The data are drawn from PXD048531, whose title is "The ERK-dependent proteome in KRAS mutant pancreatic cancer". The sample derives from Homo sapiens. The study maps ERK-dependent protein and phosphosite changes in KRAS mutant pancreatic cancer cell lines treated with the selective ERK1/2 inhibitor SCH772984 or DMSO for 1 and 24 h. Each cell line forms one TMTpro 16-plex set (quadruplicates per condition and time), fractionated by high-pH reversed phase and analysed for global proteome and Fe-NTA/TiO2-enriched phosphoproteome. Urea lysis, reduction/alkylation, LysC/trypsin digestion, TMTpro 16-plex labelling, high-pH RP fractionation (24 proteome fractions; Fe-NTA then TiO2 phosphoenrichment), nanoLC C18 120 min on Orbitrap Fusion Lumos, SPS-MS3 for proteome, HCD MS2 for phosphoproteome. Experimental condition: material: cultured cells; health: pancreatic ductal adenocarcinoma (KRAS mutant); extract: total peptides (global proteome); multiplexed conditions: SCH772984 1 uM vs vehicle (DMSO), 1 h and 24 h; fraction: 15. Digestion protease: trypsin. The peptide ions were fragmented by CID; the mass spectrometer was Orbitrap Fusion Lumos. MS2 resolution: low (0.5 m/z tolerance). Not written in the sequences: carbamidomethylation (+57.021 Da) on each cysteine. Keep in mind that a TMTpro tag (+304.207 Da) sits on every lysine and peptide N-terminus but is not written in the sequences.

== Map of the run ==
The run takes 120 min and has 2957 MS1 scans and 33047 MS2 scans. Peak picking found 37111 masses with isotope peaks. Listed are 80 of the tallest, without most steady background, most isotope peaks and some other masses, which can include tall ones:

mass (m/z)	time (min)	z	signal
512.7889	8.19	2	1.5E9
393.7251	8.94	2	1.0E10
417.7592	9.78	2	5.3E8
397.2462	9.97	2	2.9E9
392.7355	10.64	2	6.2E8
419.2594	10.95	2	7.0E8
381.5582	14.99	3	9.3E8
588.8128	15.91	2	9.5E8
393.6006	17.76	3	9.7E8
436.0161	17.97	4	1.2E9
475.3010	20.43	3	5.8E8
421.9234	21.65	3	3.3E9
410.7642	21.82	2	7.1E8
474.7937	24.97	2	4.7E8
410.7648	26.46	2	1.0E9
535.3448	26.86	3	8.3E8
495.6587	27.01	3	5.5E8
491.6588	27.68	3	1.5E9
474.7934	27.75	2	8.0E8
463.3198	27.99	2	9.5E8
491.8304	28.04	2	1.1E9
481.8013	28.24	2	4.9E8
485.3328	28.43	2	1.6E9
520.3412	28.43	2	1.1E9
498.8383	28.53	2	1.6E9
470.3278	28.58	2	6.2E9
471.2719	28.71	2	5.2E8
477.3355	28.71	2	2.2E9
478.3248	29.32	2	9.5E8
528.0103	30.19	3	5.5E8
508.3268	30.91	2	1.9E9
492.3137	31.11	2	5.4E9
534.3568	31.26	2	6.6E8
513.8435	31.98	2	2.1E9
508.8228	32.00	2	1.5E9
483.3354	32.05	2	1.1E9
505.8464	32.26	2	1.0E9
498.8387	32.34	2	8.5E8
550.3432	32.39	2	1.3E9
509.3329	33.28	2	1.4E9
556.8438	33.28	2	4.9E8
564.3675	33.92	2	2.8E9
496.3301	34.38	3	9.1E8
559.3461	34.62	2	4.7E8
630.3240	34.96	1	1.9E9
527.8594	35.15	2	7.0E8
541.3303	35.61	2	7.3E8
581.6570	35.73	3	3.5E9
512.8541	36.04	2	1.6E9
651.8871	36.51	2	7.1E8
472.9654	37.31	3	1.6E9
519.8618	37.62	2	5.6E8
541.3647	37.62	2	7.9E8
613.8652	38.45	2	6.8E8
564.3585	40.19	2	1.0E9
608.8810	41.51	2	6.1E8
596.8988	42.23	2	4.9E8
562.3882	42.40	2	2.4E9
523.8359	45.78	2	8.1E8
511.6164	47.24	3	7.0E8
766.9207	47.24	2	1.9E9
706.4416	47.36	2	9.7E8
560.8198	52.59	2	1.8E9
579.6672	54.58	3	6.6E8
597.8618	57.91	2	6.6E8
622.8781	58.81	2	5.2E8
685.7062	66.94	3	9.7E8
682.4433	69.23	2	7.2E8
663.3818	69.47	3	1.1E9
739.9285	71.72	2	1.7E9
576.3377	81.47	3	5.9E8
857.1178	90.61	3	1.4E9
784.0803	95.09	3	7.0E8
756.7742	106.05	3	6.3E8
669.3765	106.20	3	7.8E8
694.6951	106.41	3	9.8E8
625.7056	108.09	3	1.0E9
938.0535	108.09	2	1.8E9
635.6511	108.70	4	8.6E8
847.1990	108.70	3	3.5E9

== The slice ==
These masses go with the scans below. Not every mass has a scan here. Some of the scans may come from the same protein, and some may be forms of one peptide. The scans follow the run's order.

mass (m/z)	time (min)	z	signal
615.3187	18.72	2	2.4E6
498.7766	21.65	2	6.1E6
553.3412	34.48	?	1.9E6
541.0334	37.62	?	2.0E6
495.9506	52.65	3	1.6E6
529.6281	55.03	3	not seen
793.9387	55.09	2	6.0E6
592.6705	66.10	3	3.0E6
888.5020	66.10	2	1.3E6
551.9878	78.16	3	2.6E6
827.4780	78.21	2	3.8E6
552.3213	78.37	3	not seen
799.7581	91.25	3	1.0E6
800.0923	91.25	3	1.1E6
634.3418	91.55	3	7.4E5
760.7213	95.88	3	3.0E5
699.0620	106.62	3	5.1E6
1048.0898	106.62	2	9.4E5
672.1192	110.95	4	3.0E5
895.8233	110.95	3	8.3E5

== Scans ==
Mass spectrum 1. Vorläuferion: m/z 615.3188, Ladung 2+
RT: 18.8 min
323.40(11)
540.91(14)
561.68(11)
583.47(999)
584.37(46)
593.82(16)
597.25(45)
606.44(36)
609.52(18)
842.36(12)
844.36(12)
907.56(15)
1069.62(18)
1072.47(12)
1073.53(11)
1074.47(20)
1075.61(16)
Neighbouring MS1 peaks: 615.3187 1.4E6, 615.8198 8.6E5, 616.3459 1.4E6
Proposed peptide: SCM(+15.99)AATLR (0.60)
Source protein: Nuclear RNA export factor 1 (NXF1, Q9UBU9), if the peptide is right
Fragment matches: 606.44 is precursor-H2O++

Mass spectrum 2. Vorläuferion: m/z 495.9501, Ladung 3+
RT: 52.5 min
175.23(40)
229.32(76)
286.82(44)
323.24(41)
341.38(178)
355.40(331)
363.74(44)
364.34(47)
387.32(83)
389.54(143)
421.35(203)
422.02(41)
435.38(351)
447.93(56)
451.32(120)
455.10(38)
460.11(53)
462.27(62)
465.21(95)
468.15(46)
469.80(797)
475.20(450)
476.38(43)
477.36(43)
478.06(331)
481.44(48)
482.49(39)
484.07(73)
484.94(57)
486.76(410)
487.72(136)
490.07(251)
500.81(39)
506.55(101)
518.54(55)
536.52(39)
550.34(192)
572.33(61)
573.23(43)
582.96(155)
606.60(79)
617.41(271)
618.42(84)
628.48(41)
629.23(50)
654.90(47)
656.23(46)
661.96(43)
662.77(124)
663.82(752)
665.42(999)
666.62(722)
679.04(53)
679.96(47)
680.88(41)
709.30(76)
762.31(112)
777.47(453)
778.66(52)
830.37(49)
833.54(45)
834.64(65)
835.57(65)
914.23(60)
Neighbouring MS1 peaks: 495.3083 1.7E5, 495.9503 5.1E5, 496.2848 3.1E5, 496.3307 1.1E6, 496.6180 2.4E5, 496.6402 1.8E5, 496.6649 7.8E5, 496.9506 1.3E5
Proposed peptide: GLPHCMVIVR (0.99)
Source protein: F-box/LRR-repeat protein 12 (FBXL12, Q9NXK8)
Fragment matches: 175.23 is y1+; 387.32 is y3+; 617.41 is y5+; 777.47 is y6+; 389.54 is y6++; 506.55 is y8++; 572.33 is b3+; 355.40 is b4++; 435.38 is b5++; 500.81 is b6++; 550.34 is b7++; 490.07 is precursor-H2O+++; 618.42 is y5+ isotope; 778.66 is y6+ isotope

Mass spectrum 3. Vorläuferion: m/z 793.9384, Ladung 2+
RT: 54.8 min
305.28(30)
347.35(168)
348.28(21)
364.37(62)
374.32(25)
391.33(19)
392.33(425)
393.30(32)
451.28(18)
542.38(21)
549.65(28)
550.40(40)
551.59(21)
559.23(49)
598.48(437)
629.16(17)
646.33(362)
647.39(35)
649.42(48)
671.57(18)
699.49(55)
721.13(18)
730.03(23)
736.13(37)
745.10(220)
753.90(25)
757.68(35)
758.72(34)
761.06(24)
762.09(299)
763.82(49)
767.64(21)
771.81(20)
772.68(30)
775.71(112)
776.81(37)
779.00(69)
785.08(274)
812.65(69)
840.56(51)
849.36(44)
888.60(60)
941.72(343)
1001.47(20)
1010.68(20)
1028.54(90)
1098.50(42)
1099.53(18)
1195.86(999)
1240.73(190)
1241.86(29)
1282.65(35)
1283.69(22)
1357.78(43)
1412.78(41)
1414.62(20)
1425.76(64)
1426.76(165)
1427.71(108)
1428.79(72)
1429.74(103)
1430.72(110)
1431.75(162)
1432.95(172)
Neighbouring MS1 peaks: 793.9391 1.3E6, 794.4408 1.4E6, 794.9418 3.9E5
Proposed peptide: SPPLLESPDATR (0.99)
Source protein: Sorting nexin-17 (SNX17, Q15036)
Fragment matches: 347.35 is y3+; 559.23 is y5+; 646.33 is y6+; 775.71 is y7+; 888.60 is y8+; 1195.86 is y11+; 598.48 is y11++; 392.33 is b1+; 699.49 is b4+; 812.65 is b5+; 941.72 is b6+; 1028.54 is b7+; 1240.73 is b9+; 1412.78 is b11+; 542.38 is y5-NH3+; 1010.68 is b7-H2O+; 364.37 is a1+; 785.08 is precursor-H2O++; 393.30 is b1+ isotope; 647.39 is y6+ isotope; 776.81 is y7+ isotope; 1241.86 is b9+ isotope

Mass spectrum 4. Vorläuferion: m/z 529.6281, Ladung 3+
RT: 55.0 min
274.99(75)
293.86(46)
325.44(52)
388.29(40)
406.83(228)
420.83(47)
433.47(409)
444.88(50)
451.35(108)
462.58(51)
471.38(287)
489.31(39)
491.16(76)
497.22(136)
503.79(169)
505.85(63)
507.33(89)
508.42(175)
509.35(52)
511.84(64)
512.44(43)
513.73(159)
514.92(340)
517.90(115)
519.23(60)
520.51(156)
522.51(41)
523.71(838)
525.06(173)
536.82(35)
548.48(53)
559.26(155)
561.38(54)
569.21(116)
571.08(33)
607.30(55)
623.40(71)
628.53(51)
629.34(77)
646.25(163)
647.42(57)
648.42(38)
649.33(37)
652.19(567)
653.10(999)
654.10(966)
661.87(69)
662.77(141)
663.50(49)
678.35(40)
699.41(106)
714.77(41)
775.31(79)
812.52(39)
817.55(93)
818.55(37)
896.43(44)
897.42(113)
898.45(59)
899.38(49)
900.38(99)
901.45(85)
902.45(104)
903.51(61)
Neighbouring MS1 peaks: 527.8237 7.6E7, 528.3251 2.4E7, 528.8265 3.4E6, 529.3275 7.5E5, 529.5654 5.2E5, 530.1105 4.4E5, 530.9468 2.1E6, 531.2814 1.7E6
The same neutral mass as scan 3, at another charge and at about the same time. The peaks in common include that scan's b4+, b5+, y5+, y6+ and y7+.
Proposed peptide: SPPLLESPDATR (0.99)
Source protein: Sorting nexin-17 (SNX17, Q15036)
Fragment matches: 559.26 is y5+; 646.25 is y6+; 775.31 is y7+; 388.29 is y7++; 444.88 is y8++; 489.31 is b2+; 699.41 is b4+; 812.52 is b5+; 514.92 is b7++; 471.38 is b6++ or b2-H2O+; 523.71 is precursor-H2O+++; 647.42 is y6+ isotope

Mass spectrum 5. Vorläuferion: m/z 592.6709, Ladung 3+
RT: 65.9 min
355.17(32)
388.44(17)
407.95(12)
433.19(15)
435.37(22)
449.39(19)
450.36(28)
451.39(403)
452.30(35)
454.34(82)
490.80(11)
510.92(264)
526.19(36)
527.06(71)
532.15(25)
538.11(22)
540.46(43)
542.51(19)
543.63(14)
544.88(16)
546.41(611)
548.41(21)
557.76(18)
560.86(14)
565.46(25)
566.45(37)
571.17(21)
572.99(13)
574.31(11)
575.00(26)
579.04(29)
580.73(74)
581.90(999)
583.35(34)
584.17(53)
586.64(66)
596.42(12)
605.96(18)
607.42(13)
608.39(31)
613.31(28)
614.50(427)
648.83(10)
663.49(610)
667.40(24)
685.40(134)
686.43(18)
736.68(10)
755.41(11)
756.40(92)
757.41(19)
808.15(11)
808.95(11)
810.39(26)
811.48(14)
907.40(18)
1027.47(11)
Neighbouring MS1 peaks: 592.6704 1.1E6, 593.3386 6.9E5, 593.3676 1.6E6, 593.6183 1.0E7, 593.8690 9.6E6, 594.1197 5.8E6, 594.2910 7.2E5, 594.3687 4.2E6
Proposed peptide: NCSQLIAAYK (0.99)
Source protein: E3 ubiquitin-protein ligase HECTD1 (HECTD1, Q9ULT8)
Fragment matches: 451.39 is y1+; 614.50 is y2+; 685.40 is y3+; 756.40 is y4+; 435.37 is y5++; 454.34 is b5++; 510.92 is b6++; 546.41 is b7++; 581.90 is b8++; 663.49 is b9++; 667.40 is y3-H2O+; 452.30 is y1+ isotope; 686.43 is y3+ isotope; 757.41 is y4+ isotope

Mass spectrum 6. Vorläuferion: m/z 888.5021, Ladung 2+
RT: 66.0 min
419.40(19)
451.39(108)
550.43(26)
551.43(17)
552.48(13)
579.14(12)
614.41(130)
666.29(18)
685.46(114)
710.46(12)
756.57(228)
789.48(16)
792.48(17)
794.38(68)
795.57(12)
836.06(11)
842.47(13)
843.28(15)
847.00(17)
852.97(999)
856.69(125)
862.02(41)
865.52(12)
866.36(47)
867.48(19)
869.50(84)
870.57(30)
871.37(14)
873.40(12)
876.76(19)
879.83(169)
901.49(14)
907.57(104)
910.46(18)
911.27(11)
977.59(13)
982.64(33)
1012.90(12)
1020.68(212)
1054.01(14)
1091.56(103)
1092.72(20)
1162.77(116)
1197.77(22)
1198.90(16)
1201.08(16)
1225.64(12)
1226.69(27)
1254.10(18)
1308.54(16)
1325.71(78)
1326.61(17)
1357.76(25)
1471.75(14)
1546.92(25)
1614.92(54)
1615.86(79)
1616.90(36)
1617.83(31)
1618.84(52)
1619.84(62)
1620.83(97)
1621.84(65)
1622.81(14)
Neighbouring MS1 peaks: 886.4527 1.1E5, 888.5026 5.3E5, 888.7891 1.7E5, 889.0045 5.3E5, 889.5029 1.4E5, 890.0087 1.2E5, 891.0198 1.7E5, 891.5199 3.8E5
The same neutral mass as scan 5, at another charge and at about the same time. The peaks in common include that scan's y1+, y2+, y3+ and y4+.
Proposed peptide: NCSQLIAAYK (0.99)
Source protein: E3 ubiquitin-protein ligase HECTD1 (HECTD1, Q9ULT8)
Fragment matches: 451.39 is y1+; 614.41 is y2+; 685.46 is y3+; 756.57 is y4+; 869.50 is y5+; 982.64 is y6+; 1197.77 is y8+; 1357.76 is y9+; 794.38 is b4+; 907.57 is b5+; 1020.68 is b6+; 1091.56 is b7+; 1162.77 is b8+; 1325.71 is b9+; 879.83 is precursor-H2O++; 795.57 is b4+ isotope; 870.57 is y5+ isotope; 1198.90 is y8+ isotope; 1326.61 is b9+ isotope

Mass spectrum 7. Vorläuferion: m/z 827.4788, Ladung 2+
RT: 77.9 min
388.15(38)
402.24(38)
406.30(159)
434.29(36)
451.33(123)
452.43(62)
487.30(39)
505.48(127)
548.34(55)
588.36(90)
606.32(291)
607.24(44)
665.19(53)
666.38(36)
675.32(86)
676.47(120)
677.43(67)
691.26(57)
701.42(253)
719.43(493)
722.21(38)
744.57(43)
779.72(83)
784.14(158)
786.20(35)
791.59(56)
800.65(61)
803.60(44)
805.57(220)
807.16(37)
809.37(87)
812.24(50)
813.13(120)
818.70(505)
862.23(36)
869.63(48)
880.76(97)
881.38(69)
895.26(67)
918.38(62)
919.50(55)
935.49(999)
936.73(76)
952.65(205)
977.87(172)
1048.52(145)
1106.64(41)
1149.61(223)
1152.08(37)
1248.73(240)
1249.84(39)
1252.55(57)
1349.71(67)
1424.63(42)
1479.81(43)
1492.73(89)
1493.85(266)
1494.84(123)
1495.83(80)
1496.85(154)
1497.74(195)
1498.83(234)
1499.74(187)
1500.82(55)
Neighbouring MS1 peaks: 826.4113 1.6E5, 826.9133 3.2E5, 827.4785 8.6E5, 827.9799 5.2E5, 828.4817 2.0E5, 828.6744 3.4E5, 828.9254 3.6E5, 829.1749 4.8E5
Proposed peptide: TVTIPSGSTLAFR (0.99)
Source protein: Gasdermin-D (GSDMD, P57764)
Fragment matches: 935.49 is y9+; 1048.52 is y10+; 1149.61 is y11+; 1248.73 is y12+; 406.30 is b1+; 505.48 is b2+; 606.32 is b3+; 719.43 is b4+; 1479.81 is b12+; 918.38 is y9-NH3+; 487.30 is b2-H2O+; 588.36 is b3-H2O+; 701.42 is b4-H2O+; 818.70 is precursor-H2O++; 1249.84 is y12+ isotope

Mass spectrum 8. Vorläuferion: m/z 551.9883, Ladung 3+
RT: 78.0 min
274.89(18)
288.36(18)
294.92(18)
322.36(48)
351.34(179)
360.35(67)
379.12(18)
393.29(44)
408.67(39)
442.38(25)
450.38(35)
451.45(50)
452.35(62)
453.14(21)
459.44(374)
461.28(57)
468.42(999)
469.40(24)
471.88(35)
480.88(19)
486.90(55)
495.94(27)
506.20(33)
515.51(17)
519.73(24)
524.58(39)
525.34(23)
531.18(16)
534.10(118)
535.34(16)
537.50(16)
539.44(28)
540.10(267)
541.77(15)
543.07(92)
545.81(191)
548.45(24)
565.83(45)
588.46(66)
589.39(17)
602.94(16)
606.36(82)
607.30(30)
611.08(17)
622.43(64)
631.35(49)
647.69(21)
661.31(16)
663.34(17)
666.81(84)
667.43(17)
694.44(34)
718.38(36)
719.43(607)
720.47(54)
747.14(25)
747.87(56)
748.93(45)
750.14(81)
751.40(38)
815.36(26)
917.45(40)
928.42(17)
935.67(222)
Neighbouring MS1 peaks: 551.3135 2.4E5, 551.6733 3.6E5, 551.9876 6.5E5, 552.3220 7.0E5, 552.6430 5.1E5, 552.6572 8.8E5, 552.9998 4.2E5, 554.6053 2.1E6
The same neutral mass as scan 7, at another charge and at about the same time. Recurring here: scan 7's b3+, b4+ and y9+.
Proposed peptide: TVTIPSGSTLAFR (0.99)
Source protein: Gasdermin-D (GSDMD, P57764)
Fragment matches: 322.36 is y2+; 393.29 is y3+; 694.44 is y6+; 751.40 is y7+; 935.67 is y9+; 468.42 is y9++; 606.36 is b3+; 719.43 is b4+; 452.35 is b6++; 666.81 is b11++; 459.44 is y9-H2O++; 588.46 is b3-H2O+; 589.39 is b3-H2O+ isotope; 720.47 is b4+ isotope

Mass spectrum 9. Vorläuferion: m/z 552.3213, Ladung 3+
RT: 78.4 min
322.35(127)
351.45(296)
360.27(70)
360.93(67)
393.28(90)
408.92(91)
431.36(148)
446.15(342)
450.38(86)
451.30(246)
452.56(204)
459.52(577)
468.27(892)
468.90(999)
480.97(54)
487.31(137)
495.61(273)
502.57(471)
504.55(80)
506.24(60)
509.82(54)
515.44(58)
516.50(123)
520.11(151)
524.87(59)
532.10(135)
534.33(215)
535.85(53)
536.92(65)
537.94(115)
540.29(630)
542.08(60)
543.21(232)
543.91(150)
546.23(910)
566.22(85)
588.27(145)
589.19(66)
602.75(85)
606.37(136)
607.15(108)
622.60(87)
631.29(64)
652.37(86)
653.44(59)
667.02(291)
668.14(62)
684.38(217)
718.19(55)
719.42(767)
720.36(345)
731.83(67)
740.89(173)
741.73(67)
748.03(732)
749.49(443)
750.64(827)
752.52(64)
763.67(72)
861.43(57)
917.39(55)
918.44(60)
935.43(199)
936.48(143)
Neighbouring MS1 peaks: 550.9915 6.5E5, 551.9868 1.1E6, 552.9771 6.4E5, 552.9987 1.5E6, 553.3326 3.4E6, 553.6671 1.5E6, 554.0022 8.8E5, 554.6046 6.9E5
Proposed peptide: TVTIPSGSTLAFR at M+1 (0.99)
Source protein: Gasdermin-D (GSDMD, P57764)
Fragment matches: 322.35 is y2+; 393.28 is y3+; 506.24 is y4+; 935.43 is y9+; 468.27 is y9++; 606.37 is b3+; 719.42 is b4+; 452.56 is b6++; 480.97 is b7++; 631.29 is b10++; 667.02 is b11++; 740.89 is b12++; 487.31 is b2-H2O+; 588.27 is b3-H2O+; 622.60 is b10-H2O++; 546.23 is precursor-H2O+++; 589.19 is b3-H2O+ isotope; 720.36 is b4+ isotope; 936.48 is y9+ isotope

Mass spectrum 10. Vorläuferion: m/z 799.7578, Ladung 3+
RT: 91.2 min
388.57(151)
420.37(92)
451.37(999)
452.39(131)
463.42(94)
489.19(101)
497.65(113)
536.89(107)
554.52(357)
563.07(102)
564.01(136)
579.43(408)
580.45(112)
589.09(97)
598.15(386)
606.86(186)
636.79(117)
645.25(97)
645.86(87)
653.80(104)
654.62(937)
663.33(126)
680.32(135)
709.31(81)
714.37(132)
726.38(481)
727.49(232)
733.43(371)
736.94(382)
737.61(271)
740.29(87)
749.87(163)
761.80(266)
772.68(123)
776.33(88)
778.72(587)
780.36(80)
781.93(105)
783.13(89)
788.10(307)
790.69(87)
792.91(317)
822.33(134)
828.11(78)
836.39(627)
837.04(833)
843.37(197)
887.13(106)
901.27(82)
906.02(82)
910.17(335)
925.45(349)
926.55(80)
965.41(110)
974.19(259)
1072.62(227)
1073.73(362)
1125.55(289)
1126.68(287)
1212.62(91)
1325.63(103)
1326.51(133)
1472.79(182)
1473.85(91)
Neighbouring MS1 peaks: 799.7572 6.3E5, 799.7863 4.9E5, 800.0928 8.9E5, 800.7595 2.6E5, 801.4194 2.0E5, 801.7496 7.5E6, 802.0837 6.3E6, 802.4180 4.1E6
Proposed peptide: DPYSGSTISLFQAM(+15.99)QK (0.99)
Source protein: Plectin (PLEC, Q15149)
Fragment matches: 451.37 is y1+; 579.43 is y2+; 726.38 is y3+; 925.45 is y5+; 463.42 is y5++; 1072.62 is y6+; 536.89 is y6++; 636.79 is y8++; 420.37 is b1+; 680.32 is b3+; 1125.55 is b8+; 1212.62 is b9+; 606.86 is b9++; 1325.63 is b10+; 663.33 is b10++; 1472.79 is b11+; 736.94 is b11++; 836.39 is b13++; 910.17 is b14++; 974.19 is b15++; 554.52 is b8-H2O++; 654.62 is b10-H2O++; 452.39 is y1+ isotope; 580.45 is y2+ isotope; 727.49 is y3+ isotope; 926.55 is y5+ isotope; 1473.85 is b11+ isotope

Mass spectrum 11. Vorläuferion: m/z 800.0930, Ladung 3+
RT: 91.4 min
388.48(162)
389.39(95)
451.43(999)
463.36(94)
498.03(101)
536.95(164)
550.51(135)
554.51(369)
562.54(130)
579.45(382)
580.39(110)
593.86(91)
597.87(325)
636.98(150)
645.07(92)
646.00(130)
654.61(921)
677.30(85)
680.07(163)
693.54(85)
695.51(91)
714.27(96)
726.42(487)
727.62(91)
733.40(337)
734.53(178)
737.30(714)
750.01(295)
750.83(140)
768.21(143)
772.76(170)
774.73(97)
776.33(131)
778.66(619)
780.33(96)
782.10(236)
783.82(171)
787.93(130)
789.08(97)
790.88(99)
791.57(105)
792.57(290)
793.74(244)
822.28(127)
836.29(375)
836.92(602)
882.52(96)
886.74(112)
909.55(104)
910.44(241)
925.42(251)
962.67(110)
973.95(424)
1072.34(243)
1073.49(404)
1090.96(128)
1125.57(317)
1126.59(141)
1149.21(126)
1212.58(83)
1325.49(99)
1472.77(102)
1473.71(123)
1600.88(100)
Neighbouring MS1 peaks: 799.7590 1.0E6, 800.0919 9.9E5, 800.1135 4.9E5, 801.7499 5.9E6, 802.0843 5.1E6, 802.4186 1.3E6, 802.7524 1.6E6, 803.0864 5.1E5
Proposed peptide: DPYSGSTISLFQAM(+15.99)QK at M+1 (0.99)
Source protein: Plectin (PLEC, Q15149)
Fragment matches: 451.43 is y1+; 579.45 is y2+; 726.42 is y3+; 925.42 is y5+; 463.36 is y5++; 1072.34 is y6+; 536.95 is y6++; 636.98 is y8++; 693.54 is y9++; 1125.57 is b8+; 1212.58 is b9+; 1472.77 is b11+; 737.30 is b11++; 1600.88 is b12+; 836.92 is b13++; 910.44 is b14++; 973.95 is b15++; 780.33 is y4-NH3+; 778.66 is y11-H2O++; 554.51 is b8-H2O++; 597.87 is b9-H2O++; 654.61 is b10-H2O++; 580.39 is y2+ isotope; 727.62 is y3+ isotope; 1126.59 is b8+ isotope

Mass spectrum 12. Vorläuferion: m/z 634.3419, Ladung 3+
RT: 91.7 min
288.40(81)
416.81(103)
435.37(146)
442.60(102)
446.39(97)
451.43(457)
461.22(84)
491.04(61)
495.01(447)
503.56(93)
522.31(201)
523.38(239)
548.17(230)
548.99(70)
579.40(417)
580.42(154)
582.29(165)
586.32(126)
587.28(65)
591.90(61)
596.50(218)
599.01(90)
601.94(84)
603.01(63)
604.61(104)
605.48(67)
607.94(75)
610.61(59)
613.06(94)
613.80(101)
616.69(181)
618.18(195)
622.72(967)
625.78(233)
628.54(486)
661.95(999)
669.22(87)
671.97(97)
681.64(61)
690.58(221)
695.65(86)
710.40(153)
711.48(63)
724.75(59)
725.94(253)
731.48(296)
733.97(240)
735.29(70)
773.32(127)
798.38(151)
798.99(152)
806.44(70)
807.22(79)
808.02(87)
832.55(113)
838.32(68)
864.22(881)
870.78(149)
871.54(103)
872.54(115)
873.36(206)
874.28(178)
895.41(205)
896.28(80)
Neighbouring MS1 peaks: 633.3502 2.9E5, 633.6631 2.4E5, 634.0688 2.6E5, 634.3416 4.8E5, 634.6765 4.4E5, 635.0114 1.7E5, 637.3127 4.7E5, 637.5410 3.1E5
Proposed peptide: IEAITSSGQMGSFIR (0.99)
Source protein: mRNA export factor GLE1 (GLE1, Q53GS7)
Fragment matches: 435.37 is y3+; 522.31 is y4+; 579.40 is y5+; 710.40 is y6+; 838.32 is y7+; 895.41 is y8+; 731.48 is b4+; 832.55 is b5+; 596.50 is b9++; 661.95 is b10++; 690.58 is b11++; 864.22 is b14++; 495.01 is b7-H2O++; 628.54 is precursor-H2O+++; 580.42 is y5+ isotope; 711.48 is y6+ isotope; 896.28 is y8+ isotope

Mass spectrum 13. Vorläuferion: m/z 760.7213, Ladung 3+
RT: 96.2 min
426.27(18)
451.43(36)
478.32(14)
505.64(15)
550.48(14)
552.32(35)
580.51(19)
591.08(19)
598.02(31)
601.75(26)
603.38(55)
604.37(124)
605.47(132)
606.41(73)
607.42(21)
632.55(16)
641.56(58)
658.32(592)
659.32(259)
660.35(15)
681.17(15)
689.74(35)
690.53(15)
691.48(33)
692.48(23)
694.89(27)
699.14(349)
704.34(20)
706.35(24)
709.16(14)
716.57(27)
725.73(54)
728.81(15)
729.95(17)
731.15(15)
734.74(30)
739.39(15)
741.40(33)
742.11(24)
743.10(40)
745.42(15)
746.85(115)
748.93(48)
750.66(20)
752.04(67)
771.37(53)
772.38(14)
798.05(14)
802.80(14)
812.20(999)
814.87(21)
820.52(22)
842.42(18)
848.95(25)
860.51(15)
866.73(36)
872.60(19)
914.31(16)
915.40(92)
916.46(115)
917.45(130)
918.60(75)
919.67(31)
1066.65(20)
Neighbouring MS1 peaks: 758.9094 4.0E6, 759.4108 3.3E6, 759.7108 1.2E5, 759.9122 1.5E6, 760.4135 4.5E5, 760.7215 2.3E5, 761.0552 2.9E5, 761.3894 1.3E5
Proposed peptide: SLWEVM(+15.99)QSDLIPEEQR (0.75)
Source protein: Plectin (PLEC, Q15149), if the peptide is right
Fragment matches: 658.32 is y5+; 771.37 is y6+; 691.48 is b3+; 820.52 is b4+; 1066.65 is b6+; 699.14 is b9++; 812.20 is b11++; 746.85 is b10-H2O++ or b10-NH3++; 916.46 is b13-H2O++ or b13-NH3++; 659.32 is y5+ isotope; 772.38 is y6+ isotope

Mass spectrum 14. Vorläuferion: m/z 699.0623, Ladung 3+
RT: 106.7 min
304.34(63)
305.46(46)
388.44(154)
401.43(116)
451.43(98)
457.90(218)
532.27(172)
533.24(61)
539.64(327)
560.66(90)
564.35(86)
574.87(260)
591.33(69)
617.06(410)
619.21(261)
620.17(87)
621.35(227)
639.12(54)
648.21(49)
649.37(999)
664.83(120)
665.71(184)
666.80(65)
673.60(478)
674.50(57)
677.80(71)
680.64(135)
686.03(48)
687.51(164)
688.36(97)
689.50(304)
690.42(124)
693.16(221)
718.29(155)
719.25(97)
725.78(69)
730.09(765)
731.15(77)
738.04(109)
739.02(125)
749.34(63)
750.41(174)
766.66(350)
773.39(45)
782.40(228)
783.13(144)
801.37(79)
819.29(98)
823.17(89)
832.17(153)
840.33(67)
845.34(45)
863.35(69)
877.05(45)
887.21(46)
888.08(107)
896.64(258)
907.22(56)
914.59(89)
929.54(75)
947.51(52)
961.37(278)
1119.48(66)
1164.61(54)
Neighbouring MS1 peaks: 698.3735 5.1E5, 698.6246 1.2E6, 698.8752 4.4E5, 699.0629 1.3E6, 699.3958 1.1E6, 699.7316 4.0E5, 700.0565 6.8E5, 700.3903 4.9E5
Proposed peptide: VGLNLLYAQTVSDIER (0.99)
Source protein: Sorting nexin-17 (SNX17, Q15036)
Fragment matches: 532.27 is y4+; 619.21 is y5+; 718.29 is y6+; 819.29 is y7+; 947.51 is y8+; 591.33 is y10++; 914.59 is b6+; 539.64 is b7++; 574.87 is b8++; 689.50 is b10++; 739.02 is b11++; 782.40 is b12++; 961.37 is b15++; 1164.61 is y10-NH3+; 680.64 is b10-H2O++; 730.09 is b11-H2O++; 896.64 is b14++ or b6-H2O+; 693.16 is precursor-H2O+++; 533.24 is y4+ isotope; 620.17 is y5+ isotope

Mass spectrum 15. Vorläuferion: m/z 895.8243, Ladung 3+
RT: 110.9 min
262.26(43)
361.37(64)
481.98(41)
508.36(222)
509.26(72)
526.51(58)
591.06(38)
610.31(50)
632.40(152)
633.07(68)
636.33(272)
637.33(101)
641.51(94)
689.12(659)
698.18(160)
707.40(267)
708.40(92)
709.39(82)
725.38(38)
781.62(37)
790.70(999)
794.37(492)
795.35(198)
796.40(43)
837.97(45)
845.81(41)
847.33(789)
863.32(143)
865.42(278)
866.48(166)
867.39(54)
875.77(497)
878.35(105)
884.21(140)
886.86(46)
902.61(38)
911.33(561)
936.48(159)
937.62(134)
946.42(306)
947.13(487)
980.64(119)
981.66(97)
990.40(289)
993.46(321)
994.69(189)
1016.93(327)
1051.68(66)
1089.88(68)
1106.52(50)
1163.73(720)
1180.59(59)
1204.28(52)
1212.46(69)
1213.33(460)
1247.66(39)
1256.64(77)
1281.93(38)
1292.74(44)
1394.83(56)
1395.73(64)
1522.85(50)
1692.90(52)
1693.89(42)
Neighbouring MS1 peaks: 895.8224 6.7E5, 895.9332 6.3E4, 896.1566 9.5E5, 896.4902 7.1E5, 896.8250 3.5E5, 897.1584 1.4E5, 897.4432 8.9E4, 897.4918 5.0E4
Proposed peptide: SFAVGTLAETIQGLGAASAQFVSR (0.99)
Source protein: Importin-4 (IPO4, Q8TEX9)
Fragment matches: 262.26 is y2+; 508.36 is y4+; 636.33 is y5+; 707.40 is y6+; 794.37 is y7+; 865.42 is y8+; 936.48 is y9+; 993.46 is y10+; 1106.52 is y11+; 610.31 is b3+; 980.64 is b7+; 1051.68 is b8+; 1180.59 is b9+; 641.51 is b10++; 1394.83 is b11+; 698.18 is b11++; 1522.85 is b12+; 790.70 is b13++; 1692.90 is b14+; 847.33 is b14++; 875.77 is b15++; 911.33 is b16++; 946.42 is b17++; 990.40 is b18++; 1256.64 is b23++; 781.62 is b13-H2O++; 837.97 is b14-H2O++; 509.26 is y4+ isotope; 637.33 is y5+ isotope; 708.40 is y6+ isotope; 795.35 is y7+ isotope; 866.48 is y8+ isotope; 1693.89 is b14+ isotope

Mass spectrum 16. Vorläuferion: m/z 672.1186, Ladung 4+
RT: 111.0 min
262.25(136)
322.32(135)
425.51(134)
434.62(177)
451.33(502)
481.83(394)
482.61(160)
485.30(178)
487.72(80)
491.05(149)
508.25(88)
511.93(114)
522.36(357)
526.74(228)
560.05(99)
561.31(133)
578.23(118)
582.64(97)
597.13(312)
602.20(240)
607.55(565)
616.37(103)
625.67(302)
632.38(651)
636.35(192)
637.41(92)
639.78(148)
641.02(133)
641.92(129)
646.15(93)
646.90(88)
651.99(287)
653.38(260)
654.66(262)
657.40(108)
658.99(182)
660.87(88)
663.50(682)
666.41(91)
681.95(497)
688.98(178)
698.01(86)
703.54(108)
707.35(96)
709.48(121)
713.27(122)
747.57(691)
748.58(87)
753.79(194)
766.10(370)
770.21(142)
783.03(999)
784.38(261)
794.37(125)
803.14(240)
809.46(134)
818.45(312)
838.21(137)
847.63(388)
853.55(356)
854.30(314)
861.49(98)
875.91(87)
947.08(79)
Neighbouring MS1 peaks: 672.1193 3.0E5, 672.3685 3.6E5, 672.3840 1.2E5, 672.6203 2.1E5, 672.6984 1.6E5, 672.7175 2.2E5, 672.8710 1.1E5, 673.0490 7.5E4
The same neutral mass as scan 15, in a different charge state and at about the same time. Shared peaks include that scan's y2+, y4+, y5+, y6+ and y7+.
Proposed peptide: SFAVGTLAETIQGLGAASAQFVSR (0.90)
Source protein: Importin-4 (IPO4, Q8TEX9)
Fragment matches: 262.25 is y2+; 508.25 is y4+; 636.35 is y5+; 707.35 is y6+; 794.37 is y7+; 582.64 is y12++; 853.55 is y17++; 709.48 is b4+; 637.41 is y5+ isotope

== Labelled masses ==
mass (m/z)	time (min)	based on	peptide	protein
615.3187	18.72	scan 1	SCM(+15.99)AATLR (uncertain)	NXF1, if the peptide is right
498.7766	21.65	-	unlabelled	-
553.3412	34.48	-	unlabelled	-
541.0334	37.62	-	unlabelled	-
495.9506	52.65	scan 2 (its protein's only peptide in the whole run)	GLPHCMVIVR	FBXL12 (rests on one peptide)
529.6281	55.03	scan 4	SPPLLESPDATR	SNX17
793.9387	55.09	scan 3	SPPLLESPDATR	SNX17
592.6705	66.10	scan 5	NCSQLIAAYK	HECTD1
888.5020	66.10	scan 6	NCSQLIAAYK	HECTD1
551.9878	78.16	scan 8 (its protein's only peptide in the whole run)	TVTIPSGSTLAFR	GSDMD (rests on one peptide)
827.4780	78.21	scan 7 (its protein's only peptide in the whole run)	TVTIPSGSTLAFR	GSDMD (rests on one peptide)
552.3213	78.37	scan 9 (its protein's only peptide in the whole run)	TVTIPSGSTLAFR at M+1	GSDMD (rests on one peptide)
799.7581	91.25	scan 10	DPYSGSTISLFQAM(+15.99)QK	PLEC
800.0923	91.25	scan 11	DPYSGSTISLFQAM(+15.99)QK at M+1	PLEC
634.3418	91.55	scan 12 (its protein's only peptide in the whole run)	IEAITSSGQMGSFIR	GLE1 (rests on one peptide)
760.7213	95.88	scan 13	SLWEVM(+15.99)QSDLIPEEQR (uncertain)	PLEC, if the peptide is right
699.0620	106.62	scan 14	VGLNLLYAQTVSDIER	SNX17
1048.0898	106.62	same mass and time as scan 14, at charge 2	VGLNLLYAQTVSDIER	SNX17
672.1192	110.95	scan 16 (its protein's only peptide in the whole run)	SFAVGTLAETIQGLGAASAQFVSR	IPO4 (rests on one peptide)
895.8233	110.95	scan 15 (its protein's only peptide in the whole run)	SFAVGTLAETIQGLGAASAQFVSR	IPO4 (rests on one peptide)

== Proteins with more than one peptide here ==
- Scans 3, 4 and 14: 2 peptides of Sorting nexin-17 (SNX17, Q15036). These scans cover residues 219-234 and 415-426 of its 470 residues.